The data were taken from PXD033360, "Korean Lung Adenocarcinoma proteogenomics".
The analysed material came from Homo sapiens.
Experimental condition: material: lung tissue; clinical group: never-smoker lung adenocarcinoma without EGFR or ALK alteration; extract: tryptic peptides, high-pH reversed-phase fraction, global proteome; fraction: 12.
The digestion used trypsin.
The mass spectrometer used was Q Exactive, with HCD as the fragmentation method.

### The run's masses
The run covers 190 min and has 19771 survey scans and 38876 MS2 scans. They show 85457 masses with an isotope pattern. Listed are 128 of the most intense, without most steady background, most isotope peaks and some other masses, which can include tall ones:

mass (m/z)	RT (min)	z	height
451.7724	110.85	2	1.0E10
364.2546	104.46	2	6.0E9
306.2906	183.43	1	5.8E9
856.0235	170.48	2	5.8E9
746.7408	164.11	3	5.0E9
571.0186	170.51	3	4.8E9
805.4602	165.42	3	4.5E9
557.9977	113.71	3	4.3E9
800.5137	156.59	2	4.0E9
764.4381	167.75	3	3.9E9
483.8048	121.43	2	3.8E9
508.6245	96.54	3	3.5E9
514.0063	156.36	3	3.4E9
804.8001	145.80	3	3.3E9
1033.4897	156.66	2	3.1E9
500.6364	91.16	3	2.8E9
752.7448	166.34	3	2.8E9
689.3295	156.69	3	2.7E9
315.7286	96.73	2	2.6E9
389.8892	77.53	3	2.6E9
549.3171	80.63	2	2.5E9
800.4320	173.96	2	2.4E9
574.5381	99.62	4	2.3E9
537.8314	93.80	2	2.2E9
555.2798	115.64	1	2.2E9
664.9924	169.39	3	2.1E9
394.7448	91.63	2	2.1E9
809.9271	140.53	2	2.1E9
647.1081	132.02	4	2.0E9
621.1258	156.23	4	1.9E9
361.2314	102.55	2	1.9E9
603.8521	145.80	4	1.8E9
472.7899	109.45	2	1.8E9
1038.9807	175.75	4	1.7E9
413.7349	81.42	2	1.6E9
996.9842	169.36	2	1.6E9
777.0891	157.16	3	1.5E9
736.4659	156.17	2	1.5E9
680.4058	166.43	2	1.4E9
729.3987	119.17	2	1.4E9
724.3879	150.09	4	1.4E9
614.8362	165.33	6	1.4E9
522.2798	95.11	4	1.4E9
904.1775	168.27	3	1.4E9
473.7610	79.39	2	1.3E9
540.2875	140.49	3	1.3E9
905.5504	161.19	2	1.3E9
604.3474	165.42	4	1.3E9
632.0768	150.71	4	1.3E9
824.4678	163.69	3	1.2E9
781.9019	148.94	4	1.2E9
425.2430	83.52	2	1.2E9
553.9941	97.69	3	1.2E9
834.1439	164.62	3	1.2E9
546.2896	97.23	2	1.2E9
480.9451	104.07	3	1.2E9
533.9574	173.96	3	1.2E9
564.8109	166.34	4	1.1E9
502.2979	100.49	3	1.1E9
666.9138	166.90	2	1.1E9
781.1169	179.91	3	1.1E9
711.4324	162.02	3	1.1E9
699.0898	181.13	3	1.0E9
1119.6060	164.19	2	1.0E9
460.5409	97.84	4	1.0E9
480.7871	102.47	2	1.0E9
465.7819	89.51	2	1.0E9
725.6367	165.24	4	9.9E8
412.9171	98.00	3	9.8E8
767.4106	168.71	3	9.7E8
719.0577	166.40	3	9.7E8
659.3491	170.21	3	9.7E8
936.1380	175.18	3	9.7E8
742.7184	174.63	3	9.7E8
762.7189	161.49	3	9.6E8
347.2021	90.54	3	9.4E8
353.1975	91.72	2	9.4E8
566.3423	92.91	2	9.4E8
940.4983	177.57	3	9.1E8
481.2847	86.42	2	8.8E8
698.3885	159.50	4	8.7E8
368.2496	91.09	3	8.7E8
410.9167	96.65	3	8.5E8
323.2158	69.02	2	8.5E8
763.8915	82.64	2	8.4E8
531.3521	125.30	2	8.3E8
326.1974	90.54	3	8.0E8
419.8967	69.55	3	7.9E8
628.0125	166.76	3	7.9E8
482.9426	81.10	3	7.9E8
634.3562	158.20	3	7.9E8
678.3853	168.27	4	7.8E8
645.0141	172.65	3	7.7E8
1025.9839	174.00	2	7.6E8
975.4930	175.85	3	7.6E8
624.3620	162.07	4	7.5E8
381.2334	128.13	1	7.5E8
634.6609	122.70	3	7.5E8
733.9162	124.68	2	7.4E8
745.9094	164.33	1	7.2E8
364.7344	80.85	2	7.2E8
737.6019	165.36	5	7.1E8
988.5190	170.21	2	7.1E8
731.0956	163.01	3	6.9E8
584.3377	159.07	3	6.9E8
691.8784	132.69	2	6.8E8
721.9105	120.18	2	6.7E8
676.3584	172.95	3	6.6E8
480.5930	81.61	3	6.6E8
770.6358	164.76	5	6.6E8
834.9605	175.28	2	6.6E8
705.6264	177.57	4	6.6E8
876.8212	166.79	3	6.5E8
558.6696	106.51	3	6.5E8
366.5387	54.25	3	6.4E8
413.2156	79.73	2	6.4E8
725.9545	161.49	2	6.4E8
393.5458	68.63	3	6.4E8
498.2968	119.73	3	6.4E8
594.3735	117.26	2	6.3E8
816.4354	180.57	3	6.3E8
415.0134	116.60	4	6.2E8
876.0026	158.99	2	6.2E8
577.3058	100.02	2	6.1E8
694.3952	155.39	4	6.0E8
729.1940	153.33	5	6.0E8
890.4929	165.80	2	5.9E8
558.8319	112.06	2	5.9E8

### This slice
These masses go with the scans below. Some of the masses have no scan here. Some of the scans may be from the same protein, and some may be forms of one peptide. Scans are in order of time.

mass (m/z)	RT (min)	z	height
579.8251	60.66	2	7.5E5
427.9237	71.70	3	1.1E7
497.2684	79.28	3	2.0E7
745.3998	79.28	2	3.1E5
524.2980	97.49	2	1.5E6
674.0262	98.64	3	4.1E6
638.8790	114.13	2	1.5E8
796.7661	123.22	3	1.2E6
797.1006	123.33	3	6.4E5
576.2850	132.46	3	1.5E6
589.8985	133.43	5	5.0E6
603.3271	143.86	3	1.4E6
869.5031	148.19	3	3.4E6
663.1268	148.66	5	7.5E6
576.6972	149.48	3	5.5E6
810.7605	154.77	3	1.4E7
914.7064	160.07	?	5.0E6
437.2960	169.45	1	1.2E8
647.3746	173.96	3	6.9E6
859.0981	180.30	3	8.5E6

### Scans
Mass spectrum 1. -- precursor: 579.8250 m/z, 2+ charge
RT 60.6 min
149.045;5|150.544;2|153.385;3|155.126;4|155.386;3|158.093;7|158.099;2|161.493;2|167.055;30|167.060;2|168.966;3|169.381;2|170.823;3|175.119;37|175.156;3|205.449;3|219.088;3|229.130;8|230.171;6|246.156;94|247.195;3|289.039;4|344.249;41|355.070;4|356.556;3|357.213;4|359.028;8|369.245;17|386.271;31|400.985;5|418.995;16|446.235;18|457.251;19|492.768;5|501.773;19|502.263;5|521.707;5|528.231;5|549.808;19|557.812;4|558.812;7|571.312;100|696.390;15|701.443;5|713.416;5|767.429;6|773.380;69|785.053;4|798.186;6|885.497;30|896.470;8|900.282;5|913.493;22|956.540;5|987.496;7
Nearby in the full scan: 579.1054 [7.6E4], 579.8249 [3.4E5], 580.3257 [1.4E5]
Best match: [TMT6plex]-RPTEAEAR (prob. 0.75)
Fragment matches:
* 158.09 = y1-NH3
* 175.12 = y1
* 229.13 = y2-NH3
* 230.17 = intact tag
* 246.16 = y2
* 357.21 = b4++
* 386.27 = b1
* 446.24 = y4
* 457.25 = b6++
* 492.77 = b7++
* 528.23 = int(PTEAE)
* 571.31 = prec-NH3++
* 696.39 = b4-NH3
* 713.42 = b4
* 767.43 = b5-NH3
* 773.38 = y7
* 885.50 = a6
* 896.47 = b6-NH3
* 913.49 = b6

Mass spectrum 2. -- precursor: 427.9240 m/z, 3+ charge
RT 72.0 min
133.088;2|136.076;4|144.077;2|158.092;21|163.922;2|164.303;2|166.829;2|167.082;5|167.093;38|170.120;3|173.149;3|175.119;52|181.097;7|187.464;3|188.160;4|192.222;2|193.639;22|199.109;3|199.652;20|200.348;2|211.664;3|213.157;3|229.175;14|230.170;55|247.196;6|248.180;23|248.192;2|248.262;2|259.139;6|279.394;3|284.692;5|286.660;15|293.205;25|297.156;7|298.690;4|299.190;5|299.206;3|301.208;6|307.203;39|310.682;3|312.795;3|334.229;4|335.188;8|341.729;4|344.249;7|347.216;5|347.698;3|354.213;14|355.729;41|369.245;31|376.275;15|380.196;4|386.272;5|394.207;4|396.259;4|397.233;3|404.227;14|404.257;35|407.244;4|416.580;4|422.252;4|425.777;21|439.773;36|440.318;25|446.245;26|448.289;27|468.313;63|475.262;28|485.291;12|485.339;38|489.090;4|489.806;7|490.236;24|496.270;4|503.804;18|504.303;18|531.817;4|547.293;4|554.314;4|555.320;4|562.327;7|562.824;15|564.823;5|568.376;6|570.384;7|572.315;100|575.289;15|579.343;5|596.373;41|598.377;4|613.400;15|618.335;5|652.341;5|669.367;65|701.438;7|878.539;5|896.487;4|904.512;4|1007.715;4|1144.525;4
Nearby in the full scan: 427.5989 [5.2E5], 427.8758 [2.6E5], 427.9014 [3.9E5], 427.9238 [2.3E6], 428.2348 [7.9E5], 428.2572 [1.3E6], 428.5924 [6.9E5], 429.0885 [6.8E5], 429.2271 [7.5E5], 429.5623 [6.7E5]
Best match: [TMT6plex]-RVQPPAQTR (prob. 0.99)
Fragment matches:
* 158.09 = y1-NH3
* 175.12 = y1
* 193.64 = b1++
* 230.17 = intact tag
* 259.14 = y2-NH3
* 286.66 = y5++
* 297.16 = int(PAQ)
* 298.69 = b3-NH3++
* 307.20 = b3++
* 335.19 = y6++
* 347.22 = b4-NH3++
* 355.73 = b4++
* 386.27 = b1
* 394.21 = int(QPPA)
* 404.23 = y3
* 404.26 = b5++
* 422.25 = prec-NH3+++
* 439.77 = b6++
* 468.31 = b2-NH3
* 475.26 = y4
* 485.34 = b2
* 503.80 = b7++
* 504.30 = b7++ M+1
* 572.32 = y5
* 596.37 = b3-NH3
* 613.40 = b3
* 652.34 = y6-NH3
* 669.37 = y6
* 878.54 = b6
* 896.49 = y8

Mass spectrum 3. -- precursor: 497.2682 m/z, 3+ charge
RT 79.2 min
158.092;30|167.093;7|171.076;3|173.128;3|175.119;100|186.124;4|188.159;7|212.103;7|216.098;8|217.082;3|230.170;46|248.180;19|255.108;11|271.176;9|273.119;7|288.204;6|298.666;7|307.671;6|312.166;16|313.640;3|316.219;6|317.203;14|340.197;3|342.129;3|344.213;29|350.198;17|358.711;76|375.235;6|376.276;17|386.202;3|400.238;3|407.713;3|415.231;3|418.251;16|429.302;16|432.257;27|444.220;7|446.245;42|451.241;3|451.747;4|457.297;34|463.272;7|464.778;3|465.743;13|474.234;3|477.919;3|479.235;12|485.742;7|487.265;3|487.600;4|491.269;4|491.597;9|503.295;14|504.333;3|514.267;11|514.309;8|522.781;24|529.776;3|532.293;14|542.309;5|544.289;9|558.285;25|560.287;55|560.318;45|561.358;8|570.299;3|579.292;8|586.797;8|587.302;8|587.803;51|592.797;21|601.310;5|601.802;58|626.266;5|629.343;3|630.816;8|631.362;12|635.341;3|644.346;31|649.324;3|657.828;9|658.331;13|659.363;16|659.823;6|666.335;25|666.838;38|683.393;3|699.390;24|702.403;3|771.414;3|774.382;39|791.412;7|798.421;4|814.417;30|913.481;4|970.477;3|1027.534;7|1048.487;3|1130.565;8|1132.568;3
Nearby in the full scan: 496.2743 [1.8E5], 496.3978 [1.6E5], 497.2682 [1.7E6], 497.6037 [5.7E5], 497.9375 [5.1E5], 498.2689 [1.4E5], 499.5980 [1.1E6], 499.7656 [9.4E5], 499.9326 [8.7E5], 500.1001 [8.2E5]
Best match: [TMT6plex]-SENVDRGAGSIR (prob. 0.99)
Fragment matches:
* 158.09 = y1-NH3
* 175.12 = y1
* 216.10 = int(AGS)
* 230.17 = intact tag
* 271.18 = y2-NH3
* 273.12 = int(GAGS)
* 288.20 = y2
* 317.20 = b1
* 350.20 = y7-NH3++
* 358.71 = y7++
* 375.24 = y3
* 407.71 = y8-NH3++
* 415.23 = y4-NH3
* 418.25 = a2
* 432.26 = y4
* 446.25 = b2
* 465.74 = b6++
* 485.74 = b7-NH3++
* 491.27 = prec-H2O+++
* 491.60 = prec-NH3+++
* 503.30 = y5
* 514.27 = y10-NH3++
* 522.78 = y10++
* 529.78 = b8++
* 532.29 = a3
* 542.31 = y6-H2O
* 558.29 = b9++
* 560.29 = b3
* 560.32 = y6
* 587.30 = y11++
* 592.80 = b10-H2O++
* 601.80 = b10++
* 699.39 = y7-NH3
* 774.38 = b5
* 814.42 = y8-NH3
* 913.48 = y9-NH3
* 970.48 = b7-NH3
* 1027.53 = y10-NH3

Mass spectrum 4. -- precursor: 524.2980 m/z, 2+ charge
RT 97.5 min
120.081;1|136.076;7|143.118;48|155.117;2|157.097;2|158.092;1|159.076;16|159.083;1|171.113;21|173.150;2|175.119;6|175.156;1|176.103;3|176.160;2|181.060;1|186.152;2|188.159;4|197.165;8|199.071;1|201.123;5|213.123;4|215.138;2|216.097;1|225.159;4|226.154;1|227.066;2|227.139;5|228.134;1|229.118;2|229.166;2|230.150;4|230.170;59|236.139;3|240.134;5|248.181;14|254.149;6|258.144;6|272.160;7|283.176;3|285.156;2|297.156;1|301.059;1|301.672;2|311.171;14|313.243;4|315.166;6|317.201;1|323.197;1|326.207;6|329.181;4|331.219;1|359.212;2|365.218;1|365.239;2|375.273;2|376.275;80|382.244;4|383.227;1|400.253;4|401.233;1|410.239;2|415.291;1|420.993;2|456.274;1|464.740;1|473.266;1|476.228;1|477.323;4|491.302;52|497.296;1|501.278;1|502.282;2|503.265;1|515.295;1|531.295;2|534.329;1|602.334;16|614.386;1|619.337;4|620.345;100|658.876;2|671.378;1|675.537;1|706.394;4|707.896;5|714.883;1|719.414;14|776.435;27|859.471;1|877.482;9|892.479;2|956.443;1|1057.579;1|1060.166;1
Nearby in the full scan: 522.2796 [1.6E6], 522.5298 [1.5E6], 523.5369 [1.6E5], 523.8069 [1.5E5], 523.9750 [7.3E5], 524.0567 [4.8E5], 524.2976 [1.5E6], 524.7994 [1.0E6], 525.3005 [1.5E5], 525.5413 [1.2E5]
Best match: GITGVEDK[TMT6plex] (prob. 0.99)
Fragment matches:
* 143.12 = a2
* 157.10 = int(GV)
* 159.08 = int(TG)
* 171.11 = b2
* 201.12 = int(VE-CO)
* 215.14 = int(IT)
* 229.12 = int(VE)
* 230.17 = intact tag
* 240.13 = int(TGV-H2O)
* 254.15 = b3-H2O
* 258.14 = int(TGV)
* 272.16 = b3
* 311.17 = b4-H2O
* 329.18 = b4
* 376.28 = y1
* 410.24 = b5-H2O
* 491.30 = y2
* 515.30 = prec-H2O++
* 602.33 = y3-H2O
* 620.35 = y3
* 719.41 = y4
* 776.44 = y5
* 859.47 = y6-H2O
* 877.48 = y6

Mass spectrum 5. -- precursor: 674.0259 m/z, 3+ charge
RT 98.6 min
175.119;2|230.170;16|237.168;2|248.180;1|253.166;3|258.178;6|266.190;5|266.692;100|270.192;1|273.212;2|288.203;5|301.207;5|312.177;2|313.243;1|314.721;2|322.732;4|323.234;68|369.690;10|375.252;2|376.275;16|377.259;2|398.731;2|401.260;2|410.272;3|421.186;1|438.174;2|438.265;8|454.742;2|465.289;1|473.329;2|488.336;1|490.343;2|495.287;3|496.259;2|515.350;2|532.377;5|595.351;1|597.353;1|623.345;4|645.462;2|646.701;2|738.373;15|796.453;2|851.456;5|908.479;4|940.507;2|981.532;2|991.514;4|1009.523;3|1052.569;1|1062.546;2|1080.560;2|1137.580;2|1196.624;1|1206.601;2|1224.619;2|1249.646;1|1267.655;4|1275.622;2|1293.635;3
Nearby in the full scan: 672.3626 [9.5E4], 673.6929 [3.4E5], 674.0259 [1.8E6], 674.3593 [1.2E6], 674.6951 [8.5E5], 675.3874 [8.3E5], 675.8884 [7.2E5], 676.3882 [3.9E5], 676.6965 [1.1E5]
Best match: [TMT6plex]-AHGQDLGTAGSC[Trioxidation]LRK[TMT6plex] (prob. 0.90)
Fragment matches:
* 230.17 = intact tag
* 258.18 = y2-NH3++
* 266.69 = y2++
* 270.19 = int(LR)
* 273.21 = a1
* 301.21 = b1
* 312.18 = b4++
* 314.72 = y3-NH3++
* 323.23 = y3++
* 369.69 = b5++
* 376.28 = y1
* 398.73 = y4++
* 410.27 = a2
* 421.19 = int(C[Trioxidation]LR)
* 438.17 = int(HGQD)
* 438.27 = b2
* 454.74 = b7++
* 495.29 = b3
* 496.26 = b8-H2O++
* 515.35 = y2-NH3
* 532.38 = y2
* 595.35 = a4
* 623.35 = b4
* 645.46 = y3
* 738.37 = b5
* 796.45 = y4
* 851.46 = b6
* 908.48 = b7
* 940.51 = y6
* 981.53 = a8
* 991.51 = b8-H2O
* 1009.52 = b8
* 1052.57 = a9
* 1062.55 = b9-H2O
* 1080.56 = b9
* 1137.58 = b10
* 1196.62 = a11
* 1206.60 = b11-H2O
* 1224.62 = b11

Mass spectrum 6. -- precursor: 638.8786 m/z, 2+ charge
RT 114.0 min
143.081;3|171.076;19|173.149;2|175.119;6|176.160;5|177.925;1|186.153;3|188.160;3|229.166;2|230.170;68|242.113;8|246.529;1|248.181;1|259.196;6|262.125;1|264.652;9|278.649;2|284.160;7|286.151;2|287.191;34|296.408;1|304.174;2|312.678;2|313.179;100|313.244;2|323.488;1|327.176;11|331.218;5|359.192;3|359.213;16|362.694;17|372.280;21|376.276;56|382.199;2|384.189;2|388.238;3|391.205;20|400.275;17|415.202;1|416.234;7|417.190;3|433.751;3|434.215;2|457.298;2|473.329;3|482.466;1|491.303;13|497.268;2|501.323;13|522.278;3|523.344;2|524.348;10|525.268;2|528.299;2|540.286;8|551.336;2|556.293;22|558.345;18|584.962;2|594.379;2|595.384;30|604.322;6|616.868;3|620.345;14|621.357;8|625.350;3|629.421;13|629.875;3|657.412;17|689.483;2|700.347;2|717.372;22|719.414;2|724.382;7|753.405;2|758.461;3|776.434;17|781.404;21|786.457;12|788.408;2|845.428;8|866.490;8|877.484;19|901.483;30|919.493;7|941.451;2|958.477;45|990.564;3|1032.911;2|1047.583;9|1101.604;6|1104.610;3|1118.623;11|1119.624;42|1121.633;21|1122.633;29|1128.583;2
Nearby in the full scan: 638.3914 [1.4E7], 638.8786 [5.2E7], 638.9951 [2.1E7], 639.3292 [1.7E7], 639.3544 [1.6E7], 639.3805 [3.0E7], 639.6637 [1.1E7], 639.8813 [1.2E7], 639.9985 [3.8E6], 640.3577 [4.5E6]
Compared with scan 4, the neutral mass is about 229.16 Da heavier. Shared peaks include that scan's y1, y2, y3, y4, y5 and y6. Moved by the same mass: scan 4's b2 to 400.28, b3 to 501.32, b4 to 558.35.
Best match: [TMT6plex]-GITGVEDK[TMT6plex] (prob. 0.99)
Fragment matches:
* 230.17 = intact tag
* 259.20 = a1
* 287.19 = b1
* 372.28 = a2
* 376.28 = y1
* 400.28 = b2
* 473.33 = a3
* 491.30 = y2
* 501.32 = b3
* 558.35 = b4
* 620.35 = y3
* 629.42 = a5
* 629.88 = prec-H2O++
* 657.41 = b5
* 719.41 = y4
* 758.46 = a6
* 776.43 = y5
* 786.46 = b6
* 877.48 = y6
* 901.48 = b7
* 990.56 = y7

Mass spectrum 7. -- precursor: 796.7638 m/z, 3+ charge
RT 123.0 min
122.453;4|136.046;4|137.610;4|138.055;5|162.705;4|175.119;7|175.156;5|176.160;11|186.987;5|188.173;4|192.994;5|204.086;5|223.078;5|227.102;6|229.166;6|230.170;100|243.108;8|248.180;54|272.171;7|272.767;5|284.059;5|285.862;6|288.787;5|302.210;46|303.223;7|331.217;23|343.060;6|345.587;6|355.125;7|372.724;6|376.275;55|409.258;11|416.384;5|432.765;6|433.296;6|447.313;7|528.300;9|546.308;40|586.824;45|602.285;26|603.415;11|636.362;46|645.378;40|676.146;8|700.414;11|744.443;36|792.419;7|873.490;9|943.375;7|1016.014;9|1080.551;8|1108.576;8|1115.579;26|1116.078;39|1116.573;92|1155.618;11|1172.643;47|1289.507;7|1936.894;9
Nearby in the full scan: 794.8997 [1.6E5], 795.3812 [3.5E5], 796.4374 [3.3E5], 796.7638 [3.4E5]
Best match: [TMT6plex]-TSQVVEQDVPEEVDRAK[TMT6plex] via the M+1 peak (prob. 0.99)
Fragment matches:
* 227.10 = int(PE)
* 230.17 = intact tag
* 302.21 = y3++
* 303.22 = a1
* 331.22 = b1
* 376.28 = y1
* 409.26 = y5++
* 447.31 = y2
* 528.30 = b3-H2O
* 546.31 = b3
* 586.82 = y8++
* 603.42 = y3
* 636.36 = y9++
* 645.38 = b4
* 744.44 = b5
* 873.49 = b6
* 1116.57 = b8
* 1155.62 = y8-NH3
* 1172.64 = y8

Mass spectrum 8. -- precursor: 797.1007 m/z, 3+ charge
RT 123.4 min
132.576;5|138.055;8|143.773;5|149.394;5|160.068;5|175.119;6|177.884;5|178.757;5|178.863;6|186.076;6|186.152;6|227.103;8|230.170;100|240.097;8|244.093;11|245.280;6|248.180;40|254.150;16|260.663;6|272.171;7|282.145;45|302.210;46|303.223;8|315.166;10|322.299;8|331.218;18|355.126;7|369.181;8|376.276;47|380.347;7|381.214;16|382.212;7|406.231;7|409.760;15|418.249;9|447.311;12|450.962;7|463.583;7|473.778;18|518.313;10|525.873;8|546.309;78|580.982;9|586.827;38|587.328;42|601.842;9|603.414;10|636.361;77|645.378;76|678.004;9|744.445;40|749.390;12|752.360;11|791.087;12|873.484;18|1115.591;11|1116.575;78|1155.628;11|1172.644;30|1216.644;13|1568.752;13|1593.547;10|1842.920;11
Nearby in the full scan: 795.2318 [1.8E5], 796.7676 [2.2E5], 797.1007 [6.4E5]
Best match: [TMT6plex]-TSQVVEQDVPEEVDRAK[TMT6plex] via the M+2 peak (prob. 0.99)
Fragment matches:
* 227.10 = int(PE)
* 230.17 = intact tag
* 244.09 = int(QD)
* 302.21 = y3++
* 303.22 = a1
* 315.17 = int(SQV)
* 331.22 = b1
* 376.28 = y1
* 418.25 = b2
* 447.31 = y2
* 473.78 = y6++
* 518.31 = a3
* 546.31 = b3
* 586.83 = y8++
* 587.33 = y8++ M+1
* 603.41 = y3
* 636.36 = y9++
* 645.38 = b4
* 744.45 = b5
* 749.39 = y11-NH3++
* 873.48 = b6
* 1116.58 = b8
* 1155.63 = y8-NH3
* 1172.64 = y8

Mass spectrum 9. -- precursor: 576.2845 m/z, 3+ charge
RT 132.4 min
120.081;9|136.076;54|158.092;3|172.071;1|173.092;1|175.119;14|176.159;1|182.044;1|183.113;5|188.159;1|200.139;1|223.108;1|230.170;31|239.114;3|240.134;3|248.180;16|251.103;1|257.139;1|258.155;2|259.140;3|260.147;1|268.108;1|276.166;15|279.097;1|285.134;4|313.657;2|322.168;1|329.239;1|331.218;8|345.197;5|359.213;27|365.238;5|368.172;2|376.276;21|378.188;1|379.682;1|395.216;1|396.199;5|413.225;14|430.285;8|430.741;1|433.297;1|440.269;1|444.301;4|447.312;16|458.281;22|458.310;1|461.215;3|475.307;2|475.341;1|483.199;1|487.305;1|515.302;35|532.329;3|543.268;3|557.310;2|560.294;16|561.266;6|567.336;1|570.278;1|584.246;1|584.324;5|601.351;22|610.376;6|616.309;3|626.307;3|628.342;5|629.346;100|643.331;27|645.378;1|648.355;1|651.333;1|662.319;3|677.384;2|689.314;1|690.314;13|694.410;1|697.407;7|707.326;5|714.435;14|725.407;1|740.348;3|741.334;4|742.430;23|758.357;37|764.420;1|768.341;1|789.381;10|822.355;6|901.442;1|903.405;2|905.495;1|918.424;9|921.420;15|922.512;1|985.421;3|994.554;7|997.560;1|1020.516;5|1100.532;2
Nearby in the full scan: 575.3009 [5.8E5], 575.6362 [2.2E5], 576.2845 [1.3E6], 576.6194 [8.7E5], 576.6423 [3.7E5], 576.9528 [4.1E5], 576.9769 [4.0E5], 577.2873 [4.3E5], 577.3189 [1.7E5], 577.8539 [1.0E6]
Best match: [TMT6plex]-EVGNLYDM[Oxidation]FHTR (prob. 0.99)
Fragment matches:
* 120.08 = imm. F
* 136.08 = imm. Y
* 158.09 = y1-NH3
* 172.07 = int(GN)
* 175.12 = y1
* 230.17 = intact tag
* 239.11 = int(HT)
* 251.10 = int(YD-CO)
* 257.14 = int(FH-CO)
* 258.16 = y2-H2O
* 259.14 = y2-NH3
* 276.17 = y2
* 279.10 = int(YD)
* 285.13 = int(FH)
* 331.22 = a1
* 359.21 = b1
* 395.22 = y3-H2O
* 396.20 = y3-NH3
* 413.23 = y3
* 430.29 = a2
* 440.27 = b2-H2O
* 458.28 = b2
* 487.31 = a3
* 515.30 = b3
* 543.27 = y4-NH3
* 560.29 = y4
* 570.28 = prec-H2O+++
* 601.35 = a4
* 629.35 = b4
* 643.33 = y5-CH4SO
* 689.31 = y5-H2O
* 707.33 = y5
* 714.44 = a5
* 725.41 = b5-NH3
* 742.43 = b5
* 758.36 = y6-CH4SO
* 822.36 = y6
* 905.50 = b6
* 921.42 = y7-CH4SO
* 985.42 = y7
* 1020.52 = b7

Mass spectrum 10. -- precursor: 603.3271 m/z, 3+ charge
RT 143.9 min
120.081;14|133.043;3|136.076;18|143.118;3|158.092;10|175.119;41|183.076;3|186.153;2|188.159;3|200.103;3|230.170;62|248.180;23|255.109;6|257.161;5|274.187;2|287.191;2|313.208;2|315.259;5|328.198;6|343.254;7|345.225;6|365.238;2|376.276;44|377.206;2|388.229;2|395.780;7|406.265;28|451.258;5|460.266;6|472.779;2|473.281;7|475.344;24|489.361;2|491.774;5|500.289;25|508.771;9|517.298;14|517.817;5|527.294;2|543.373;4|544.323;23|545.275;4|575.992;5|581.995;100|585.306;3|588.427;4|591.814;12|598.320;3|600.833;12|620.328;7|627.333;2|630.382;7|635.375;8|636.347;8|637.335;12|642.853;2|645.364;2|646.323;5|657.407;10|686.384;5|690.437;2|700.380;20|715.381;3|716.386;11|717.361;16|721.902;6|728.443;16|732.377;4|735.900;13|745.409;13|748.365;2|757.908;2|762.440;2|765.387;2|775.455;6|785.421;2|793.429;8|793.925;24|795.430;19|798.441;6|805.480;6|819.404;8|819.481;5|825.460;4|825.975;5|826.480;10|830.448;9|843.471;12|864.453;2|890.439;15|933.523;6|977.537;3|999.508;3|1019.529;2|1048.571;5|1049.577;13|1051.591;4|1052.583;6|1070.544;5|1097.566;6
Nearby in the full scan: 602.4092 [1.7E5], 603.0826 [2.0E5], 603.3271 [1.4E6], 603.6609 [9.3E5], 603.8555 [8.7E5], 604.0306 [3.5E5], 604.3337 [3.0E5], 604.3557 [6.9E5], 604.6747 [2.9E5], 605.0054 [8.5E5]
Best match: [TMT6plex]-M[Oxidation]FGIDRDAIAQAVR (prob. 0.99)
Fragment matches:
* 120.08 = imm. F
* 158.09 = y1-NH3
* 175.12 = y1
* 230.17 = intact tag
* 257.16 = y2-NH3
* 274.19 = y2
* 328.20 = y3-NH3
* 345.23 = y3
* 377.21 = b1
* 473.28 = y4
* 491.77 = y9-NH3++
* 500.29 = y9++
* 517.30 = b3-CH4SO
* 527.29 = y5-NH3
* 544.32 = y5
* 582.00 = prec-CH4SO+++
* 630.38 = b4-CH4SO
* 642.85 = y12++
* 657.41 = y6
* 716.39 = y13++
* 728.44 = y7
* 732.38 = b11++
* 745.41 = b5-CH4SO
* 825.46 = y8-H2O
* 843.47 = y8
* 1097.57 = y10-NH3

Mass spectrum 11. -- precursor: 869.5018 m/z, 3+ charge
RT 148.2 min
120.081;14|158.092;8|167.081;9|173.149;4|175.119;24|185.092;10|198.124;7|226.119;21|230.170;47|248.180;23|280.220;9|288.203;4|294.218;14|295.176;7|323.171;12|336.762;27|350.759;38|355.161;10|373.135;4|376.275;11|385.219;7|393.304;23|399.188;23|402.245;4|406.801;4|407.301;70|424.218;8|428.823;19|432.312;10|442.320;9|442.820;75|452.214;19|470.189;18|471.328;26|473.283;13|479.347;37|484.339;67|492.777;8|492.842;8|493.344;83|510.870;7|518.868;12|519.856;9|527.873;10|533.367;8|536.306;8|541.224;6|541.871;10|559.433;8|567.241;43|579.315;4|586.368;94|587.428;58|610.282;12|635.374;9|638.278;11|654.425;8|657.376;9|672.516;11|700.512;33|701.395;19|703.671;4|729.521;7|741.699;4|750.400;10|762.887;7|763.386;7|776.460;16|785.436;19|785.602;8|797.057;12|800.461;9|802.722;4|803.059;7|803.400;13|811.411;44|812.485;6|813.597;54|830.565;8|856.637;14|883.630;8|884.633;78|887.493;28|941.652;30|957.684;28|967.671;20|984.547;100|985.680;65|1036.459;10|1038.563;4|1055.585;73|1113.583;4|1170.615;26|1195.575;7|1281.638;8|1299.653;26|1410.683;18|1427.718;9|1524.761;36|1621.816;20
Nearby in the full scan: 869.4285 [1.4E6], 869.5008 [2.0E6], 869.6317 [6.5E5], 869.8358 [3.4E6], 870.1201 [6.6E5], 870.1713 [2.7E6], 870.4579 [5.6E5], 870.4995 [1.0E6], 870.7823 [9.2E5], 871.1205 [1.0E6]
Best match: [TMT6plex]-K[TMT6plex]ILATPPQEDAPSVDIANIR (prob. 0.99)
Fragment matches:
* 158.09 = y1-NH3
* 167.08 = int(PS-H2O)
* 175.12 = y1
* 185.09 = int(PS)
* 198.12 = int(PQ-CO)
* 226.12 = int(PQ)
* 230.17 = intact tag
* 288.20 = y2
* 294.22 = b1++
* 323.17 = int(PPQ)
* 350.76 = b2++
* 355.16 = int(PQE)
* 373.14 = int(QED)
* 385.22 = y3-NH3
* 399.19 = int(PSVD)
* 402.25 = y3
* 407.30 = b3++
* 424.22 = int(TPPQ)
* 442.82 = b4++
* 452.21 = int(PPQE)
* 470.19 = int(PQED)
* 473.28 = y4
* 484.34 = b5-H2O++
* 492.78 = y9++
* 493.34 = b5++
* 541.22 = int(PQEDA)
* 541.87 = b6++
* 559.43 = a1
* 567.24 = int(PPQED)
* 586.37 = y5
* 587.43 = b1
* 638.28 = int(PPQEDA)
* 654.43 = b8++
* 672.52 = a2
* 700.51 = b2
* 701.40 = y6
* 762.89 = y14++
* 763.39 = y14++ M+1
* 776.46 = b10++
* 785.60 = a3
* 800.46 = y7
* 811.41 = y15++
* 813.60 = b3
* 856.64 = a4
* 884.63 = b4
* 887.49 = y8
* 957.68 = a5
* 967.67 = b5-H2O
* 984.55 = y9
* 985.68 = b5
* 1038.56 = y10-NH3
* 1055.59 = y10
* 1170.62 = y11
* 1281.64 = y12-H2O
* 1299.65 = y12
* 1410.68 = y13-NH3
* 1427.72 = y13
* 1524.76 = y14
* 1621.82 = y15

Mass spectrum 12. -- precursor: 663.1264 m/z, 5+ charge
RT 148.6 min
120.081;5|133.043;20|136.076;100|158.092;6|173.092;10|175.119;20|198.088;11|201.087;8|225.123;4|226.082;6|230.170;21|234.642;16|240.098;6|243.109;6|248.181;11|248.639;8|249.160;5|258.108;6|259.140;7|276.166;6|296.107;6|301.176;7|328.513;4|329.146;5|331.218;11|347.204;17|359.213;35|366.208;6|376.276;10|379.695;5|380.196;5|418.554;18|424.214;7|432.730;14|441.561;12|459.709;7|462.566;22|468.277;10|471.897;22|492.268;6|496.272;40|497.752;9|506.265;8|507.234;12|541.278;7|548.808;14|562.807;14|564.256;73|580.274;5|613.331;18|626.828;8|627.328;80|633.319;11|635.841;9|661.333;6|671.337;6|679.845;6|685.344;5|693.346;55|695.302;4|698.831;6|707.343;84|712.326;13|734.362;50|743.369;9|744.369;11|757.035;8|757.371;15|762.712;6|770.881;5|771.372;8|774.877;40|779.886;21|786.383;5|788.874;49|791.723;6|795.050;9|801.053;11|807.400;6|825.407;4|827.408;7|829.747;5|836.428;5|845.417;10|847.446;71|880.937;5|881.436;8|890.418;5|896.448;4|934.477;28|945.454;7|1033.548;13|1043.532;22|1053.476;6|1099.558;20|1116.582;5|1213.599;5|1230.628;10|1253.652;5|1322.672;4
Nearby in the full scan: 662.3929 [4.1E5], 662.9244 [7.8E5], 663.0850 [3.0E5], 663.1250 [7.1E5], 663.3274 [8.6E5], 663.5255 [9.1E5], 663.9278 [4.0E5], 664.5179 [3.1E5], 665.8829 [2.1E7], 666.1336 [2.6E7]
Best match: [TMT6plex]-EHPDRFIEC[Carbamidomethyl]YIAEQNM[Oxidation]VSIAVGC[Carbamidomethyl]ATR (prob. 0.90)
Fragment matches:
* 120.08 = imm. F
* 133.04 = imm. C(cam)
* 136.08 = imm. Y
* 158.09 = y1-NH3
* 173.09 = int(AT)
* 175.12 = y1
* 201.09 = int(AE)
* 230.17 = intact tag
* 240.10 = int(EQ-H2O)
* 243.11 = int(QN)
* 248.64 = b2++
* 258.11 = int(EQ)
* 259.14 = y2-NH3
* 276.17 = y2
* 329.15 = int(AEQ)
* 331.22 = a1
* 347.20 = y3
* 359.21 = b1
* 418.55 = b8+++
* 424.21 = b5-NH3++
* 432.73 = b5++
* 468.28 = a2
* 471.90 = b9+++
* 496.27 = b2
* 497.75 = b6-NH3++
* 506.27 = b6++
* 507.23 = y4
* 562.81 = b7++
* 564.26 = y5
* 627.33 = b8++
* 698.83 = b9-NH3++
* 707.34 = b9++
* 734.36 = y7
* 788.87 = b10++
* 845.42 = b11++
* 847.45 = y8
* 880.94 = b12++
* 881.44 = b12++ M+1
* 934.48 = y9
* 945.45 = b13++
* 1033.55 = y10
* 1116.58 = y11-CH4SO
* 1230.63 = y12-CH4SO
* 1253.65 = b8

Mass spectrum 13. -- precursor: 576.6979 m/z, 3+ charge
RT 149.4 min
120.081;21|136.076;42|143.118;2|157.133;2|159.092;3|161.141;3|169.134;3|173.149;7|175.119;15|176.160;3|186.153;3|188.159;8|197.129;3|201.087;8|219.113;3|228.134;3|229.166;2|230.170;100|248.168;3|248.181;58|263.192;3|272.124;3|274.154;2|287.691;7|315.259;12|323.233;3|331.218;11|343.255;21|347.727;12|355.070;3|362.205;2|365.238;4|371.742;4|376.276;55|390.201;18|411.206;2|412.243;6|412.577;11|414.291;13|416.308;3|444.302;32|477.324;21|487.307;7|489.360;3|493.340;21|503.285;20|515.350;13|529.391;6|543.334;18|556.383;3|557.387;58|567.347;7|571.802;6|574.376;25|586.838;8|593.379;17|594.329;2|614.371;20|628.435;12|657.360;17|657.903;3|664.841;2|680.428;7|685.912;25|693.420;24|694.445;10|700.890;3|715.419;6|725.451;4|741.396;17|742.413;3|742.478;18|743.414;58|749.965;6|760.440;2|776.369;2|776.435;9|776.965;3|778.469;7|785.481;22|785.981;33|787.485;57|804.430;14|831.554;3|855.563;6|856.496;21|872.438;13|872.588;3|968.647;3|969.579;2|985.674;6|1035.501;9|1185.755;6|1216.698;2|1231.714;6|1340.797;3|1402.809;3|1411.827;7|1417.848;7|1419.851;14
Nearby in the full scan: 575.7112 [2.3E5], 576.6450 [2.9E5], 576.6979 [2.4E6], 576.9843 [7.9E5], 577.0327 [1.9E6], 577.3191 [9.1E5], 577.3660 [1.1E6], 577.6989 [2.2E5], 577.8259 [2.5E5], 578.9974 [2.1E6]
Best match: [TMT6plex]-LAEAELLNLRK[TMT6plex] (prob. 0.99)
Fragment matches:
* 230.17 = intact tag
* 272.12 = int(AEA)
* 315.26 = a1
* 323.23 = y3++
* 343.26 = b1
* 371.74 = y4-NH3++
* 376.28 = y1
* 414.29 = b2
* 493.34 = y6++
* 515.35 = y2-NH3
* 543.33 = b3
* 593.38 = y8++
* 614.37 = b4
* 628.44 = y3-NH3
* 657.90 = y9++
* 693.42 = y10++
* 715.42 = a5
* 742.48 = y4-NH3
* 743.41 = b5
* 855.56 = y5-NH3
* 856.50 = b6
* 872.59 = y5
* 968.65 = y6-NH3
* 969.58 = b7
* 985.67 = y6
* 1185.76 = y8

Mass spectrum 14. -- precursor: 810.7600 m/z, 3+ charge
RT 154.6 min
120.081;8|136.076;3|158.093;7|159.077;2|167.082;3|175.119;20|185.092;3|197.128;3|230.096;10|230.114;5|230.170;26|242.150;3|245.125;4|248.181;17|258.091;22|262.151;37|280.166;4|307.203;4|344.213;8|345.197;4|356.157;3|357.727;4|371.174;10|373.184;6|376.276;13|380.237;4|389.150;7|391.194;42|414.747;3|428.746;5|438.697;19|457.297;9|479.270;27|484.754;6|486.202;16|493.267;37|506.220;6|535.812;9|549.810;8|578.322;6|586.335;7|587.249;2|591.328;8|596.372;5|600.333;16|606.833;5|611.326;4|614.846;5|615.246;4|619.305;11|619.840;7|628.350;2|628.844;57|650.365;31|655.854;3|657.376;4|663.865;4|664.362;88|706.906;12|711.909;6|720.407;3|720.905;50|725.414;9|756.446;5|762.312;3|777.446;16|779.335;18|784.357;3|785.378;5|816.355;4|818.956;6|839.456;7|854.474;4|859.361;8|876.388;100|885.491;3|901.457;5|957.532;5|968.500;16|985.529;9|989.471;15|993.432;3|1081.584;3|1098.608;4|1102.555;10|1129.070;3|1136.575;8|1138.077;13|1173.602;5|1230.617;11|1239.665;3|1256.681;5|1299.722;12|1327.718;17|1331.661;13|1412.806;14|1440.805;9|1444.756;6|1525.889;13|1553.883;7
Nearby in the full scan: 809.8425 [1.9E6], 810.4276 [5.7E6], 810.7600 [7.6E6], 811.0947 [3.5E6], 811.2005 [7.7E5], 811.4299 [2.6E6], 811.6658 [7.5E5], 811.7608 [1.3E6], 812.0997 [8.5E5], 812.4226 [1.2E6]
Best match: [TMT6plex]-NIRENEITGALLPC[Carbamidomethyl]LDESR via the M+1 peak (prob. 0.99)
Fragment matches:
* 158.09 = y1-NH3
* 159.08 = int(TG)
* 175.12 = y1
* 230.10 = int(PC[Carbamidomethyl]-CO)
* 230.11 = int(TGA)
* 230.17 = intact tag
* 242.15 = int(GAL)
* 245.13 = y2-NH3
* 258.09 = int(PC[Carbamidomethyl])
* 262.15 = y2
* 307.20 = b3++
* 344.21 = b1
* 371.17 = int(LPC[Carbamidomethyl])
* 373.18 = y3-H2O
* 389.15 = int(C[Carbamidomethyl]LD)
* 391.19 = y3
* 428.75 = b5++
* 438.70 = y7++
* 457.30 = b2
* 484.75 = b6-NH3++
* 486.20 = int(PC[Carbamidomethyl]LD)
* 493.27 = b6++
* 506.22 = y4
* 549.81 = b7++
* 591.33 = b8-H2O++
* 596.37 = b3-NH3
* 600.33 = b8++
* 615.25 = int(PC[Carbamidomethyl]LDE)
* 619.31 = y5
* 619.84 = b9-H2O++
* 628.84 = b9++
* 655.85 = b10-NH3++
* 664.36 = b10++
* 720.91 = b11++
* 725.41 = b4-NH3
* 762.31 = y6-NH3
* 777.45 = b12++
* 779.34 = y6
* 839.46 = b5-NH3
* 859.36 = y7-NH3
* 876.39 = y7
* 957.53 = a6
* 968.50 = b6-NH3
* 985.53 = b6
* 989.47 = y8
* 1081.58 = b7-NH3
* 1098.61 = b7
* 1102.56 = y9
* 1173.60 = y10
* 1230.62 = y11
* 1239.67 = b9-NH3
* 1256.68 = b9
* 1299.72 = a10
* 1327.72 = b10
* 1331.66 = y12
* 1412.81 = a11
* 1440.81 = b11
* 1444.76 = y13
* 1525.89 = a12
* 1553.88 = b12

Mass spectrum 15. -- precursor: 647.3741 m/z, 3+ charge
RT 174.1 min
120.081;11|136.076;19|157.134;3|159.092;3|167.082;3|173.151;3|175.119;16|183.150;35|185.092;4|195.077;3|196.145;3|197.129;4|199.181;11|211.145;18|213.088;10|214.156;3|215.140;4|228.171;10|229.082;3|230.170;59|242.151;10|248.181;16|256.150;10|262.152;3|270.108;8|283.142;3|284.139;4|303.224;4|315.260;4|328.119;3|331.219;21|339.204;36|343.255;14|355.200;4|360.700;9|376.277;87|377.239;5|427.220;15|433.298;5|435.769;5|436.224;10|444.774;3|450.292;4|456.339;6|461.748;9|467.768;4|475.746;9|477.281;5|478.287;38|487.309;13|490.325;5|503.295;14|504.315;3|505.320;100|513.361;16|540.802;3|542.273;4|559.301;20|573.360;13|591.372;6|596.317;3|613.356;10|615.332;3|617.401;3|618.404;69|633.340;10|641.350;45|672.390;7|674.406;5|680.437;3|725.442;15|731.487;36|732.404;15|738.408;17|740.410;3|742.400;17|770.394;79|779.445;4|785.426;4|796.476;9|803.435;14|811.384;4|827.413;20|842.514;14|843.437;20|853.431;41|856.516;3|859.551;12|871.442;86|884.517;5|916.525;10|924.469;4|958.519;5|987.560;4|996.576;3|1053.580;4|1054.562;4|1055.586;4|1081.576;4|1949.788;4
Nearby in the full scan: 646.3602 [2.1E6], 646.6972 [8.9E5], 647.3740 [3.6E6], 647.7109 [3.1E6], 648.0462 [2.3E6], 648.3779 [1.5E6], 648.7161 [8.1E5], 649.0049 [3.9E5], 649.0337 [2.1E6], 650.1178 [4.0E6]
Best match: [TMT6plex]-TFYETPLQLLEK[TMT6plex] (prob. 0.99)
Fragment matches:
* 120.08 = imm. F
* 136.08 = imm. Y
* 183.15 = int(PL-CO)
* 211.15 = int(PL)
* 214.16 = int(LQ-CO)
* 230.17 = intact tag
* 242.15 = int(LQ)
* 303.22 = a1
* 331.22 = b1
* 339.20 = int(PLQ)
* 376.28 = y1
* 450.29 = a2
* 478.29 = b2
* 487.31 = y2-H2O
* 505.32 = y2
* 613.36 = a3
* 618.40 = y3
* 641.35 = b3
* 731.49 = y4
* 742.40 = a4
* 770.39 = b4
* 842.51 = y5-NH3
* 853.43 = b5-H2O
* 859.55 = y5
* 871.44 = b5
* 1053.58 = a7
* 1081.58 = b7

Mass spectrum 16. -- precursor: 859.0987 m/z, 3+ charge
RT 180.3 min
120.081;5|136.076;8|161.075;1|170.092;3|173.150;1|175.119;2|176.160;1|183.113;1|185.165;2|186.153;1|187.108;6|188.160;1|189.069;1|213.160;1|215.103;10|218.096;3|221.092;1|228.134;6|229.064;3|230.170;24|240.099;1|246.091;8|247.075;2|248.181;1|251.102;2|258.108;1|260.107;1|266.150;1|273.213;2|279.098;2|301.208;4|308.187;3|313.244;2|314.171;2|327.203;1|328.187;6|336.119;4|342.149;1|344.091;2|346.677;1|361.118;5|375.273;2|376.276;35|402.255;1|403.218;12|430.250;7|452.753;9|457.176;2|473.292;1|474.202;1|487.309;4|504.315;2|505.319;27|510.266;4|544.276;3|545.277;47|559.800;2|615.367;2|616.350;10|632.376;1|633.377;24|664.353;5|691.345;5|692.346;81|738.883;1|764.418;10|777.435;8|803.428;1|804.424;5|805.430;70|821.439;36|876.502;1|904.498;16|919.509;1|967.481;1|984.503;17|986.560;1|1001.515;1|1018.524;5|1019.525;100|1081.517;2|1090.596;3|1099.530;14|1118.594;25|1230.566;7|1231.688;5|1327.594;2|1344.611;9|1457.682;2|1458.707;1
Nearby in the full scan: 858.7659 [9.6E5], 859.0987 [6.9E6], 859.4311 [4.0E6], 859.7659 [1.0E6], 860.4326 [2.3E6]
Best match: [TMT6plex]-AEDFIVDVINMDYGMQEK[TMT6plex] (prob. 0.99)
Fragment matches:
* 120.08 = imm. F
* 136.08 = imm. Y
* 161.08 = int(GM-CO)
* 185.17 = int(IV-CO)
* 187.11 = int(VD-CO)
* 189.07 = int(GM)
* 213.16 = int(IV)
* 215.10 = int(VD)
* 218.10 = int(NM-CO)
* 221.09 = int(YG)
* 228.13 = int(IN)
* 230.17 = intact tag
* 240.10 = int(QE-H2O)
* 246.09 = int(NM)
* 247.08 = int(MD)
* 251.10 = int(DY-CO)
* 258.11 = int(QE)
* 260.11 = int(MQ)
* 273.21 = a1
* 279.10 = int(DY)
* 301.21 = b1
* 308.19 = y3-H2O++
* 314.17 = int(VDV)
* 327.20 = int(VIN)
* 328.19 = int(IVD)
* 336.12 = int(DYG)
* 361.12 = int(NMD)
* 376.28 = y1
* 402.26 = a2
* 430.25 = b2
* 474.20 = int(INMD)
* 487.31 = y2-H2O
* 505.32 = y2
* 545.28 = b3
* 615.37 = y3-H2O
* 616.35 = y3-NH3
* 633.38 = y3
* 664.35 = a4
* 692.35 = b4
* 764.42 = y4
* 777.44 = a5
* 803.43 = y5-H2O
* 805.43 = b5
* 821.44 = y5
* 876.50 = a6
* 904.50 = b6
* 967.48 = y6-NH3
* 984.50 = y6
* 1001.52 = b7-H2O
* 1019.53 = b7
* 1081.52 = y7-H2O
* 1090.60 = a8
* 1099.53 = y7
* 1118.59 = b8
* 1230.57 = y8
* 1231.69 = b9
* 1327.59 = y9-NH3
* 1344.61 = y9

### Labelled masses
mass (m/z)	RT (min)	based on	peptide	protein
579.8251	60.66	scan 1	[TMT6plex]-RPTEAEAR (uncertain)	LTBP2, if the peptide is right
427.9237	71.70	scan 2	[TMT6plex]-RVQPPAQTR	LTBP2
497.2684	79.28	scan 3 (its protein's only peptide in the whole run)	[TMT6plex]-SENVDRGAGSIR	ATP5IF1 (rests on one peptide)
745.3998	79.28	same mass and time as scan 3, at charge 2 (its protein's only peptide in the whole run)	[TMT6plex]-SENVDRGAGSIR	ATP5IF1 (rests on one peptide)
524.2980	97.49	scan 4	GITGVEDK[TMT6plex]	TKT
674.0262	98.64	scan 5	[TMT6plex]-AHGQDLGTAGSC[Trioxidation]LRK[TMT6plex]	COL4A1
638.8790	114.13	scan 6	[TMT6plex]-GITGVEDK[TMT6plex]	TKT
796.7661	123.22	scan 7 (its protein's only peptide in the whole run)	[TMT6plex]-TSQVVEQDVPEEVDRAK[TMT6plex] via the M+1 peak	ZHX2 (rests on one peptide)
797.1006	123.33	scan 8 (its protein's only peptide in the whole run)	[TMT6plex]-TSQVVEQDVPEEVDRAK[TMT6plex] via the M+2 peak	ZHX2 (rests on one peptide)
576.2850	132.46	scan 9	[TMT6plex]-EVGNLYDM[Oxidation]FHTR	SAMHD1
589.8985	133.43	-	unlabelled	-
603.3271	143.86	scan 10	[TMT6plex]-M[Oxidation]FGIDRDAIAQAVR	TKT
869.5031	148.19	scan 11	[TMT6plex]-K[TMT6plex]ILATPPQEDAPSVDIANIR	TKT
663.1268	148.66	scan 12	[TMT6plex]-EHPDRFIEC[Carbamidomethyl]YIAEQNM[Oxidation]VSIAVGC[Carbamidomethyl]ATR	TKT
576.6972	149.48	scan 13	[TMT6plex]-LAEAELLNLRK[TMT6plex]	TKT
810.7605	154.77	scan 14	[TMT6plex]-NIRENEITGALLPC[Carbamidomethyl]LDESR via the M+1 peak	SAMHD1
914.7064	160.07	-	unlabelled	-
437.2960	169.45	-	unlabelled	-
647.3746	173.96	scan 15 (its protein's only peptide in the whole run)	[TMT6plex]-TFYETPLQLLEK[TMT6plex]	CSF1 (rests on one peptide)
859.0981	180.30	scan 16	[TMT6plex]-AEDFIVDVINMDYGMQEK[TMT6plex]	SAMHD1

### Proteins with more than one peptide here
- Scans 4, 6, 10, 11, 12 and 13: 5 peptides of Transketolase (TKT, P29401). These scans cover residues 92-102, 247-254, 283-302, 354-379 and 604-617 of its 623 residues.
- Scans 9, 14 and 16: 3 peptides of Deoxynucleoside triphosphate triphosphohydrolase SAMHD1 (SAMHD1, Q9Y3Z3). These scans cover residues 67-85, 355-366 and 495-512 of its 626 residues.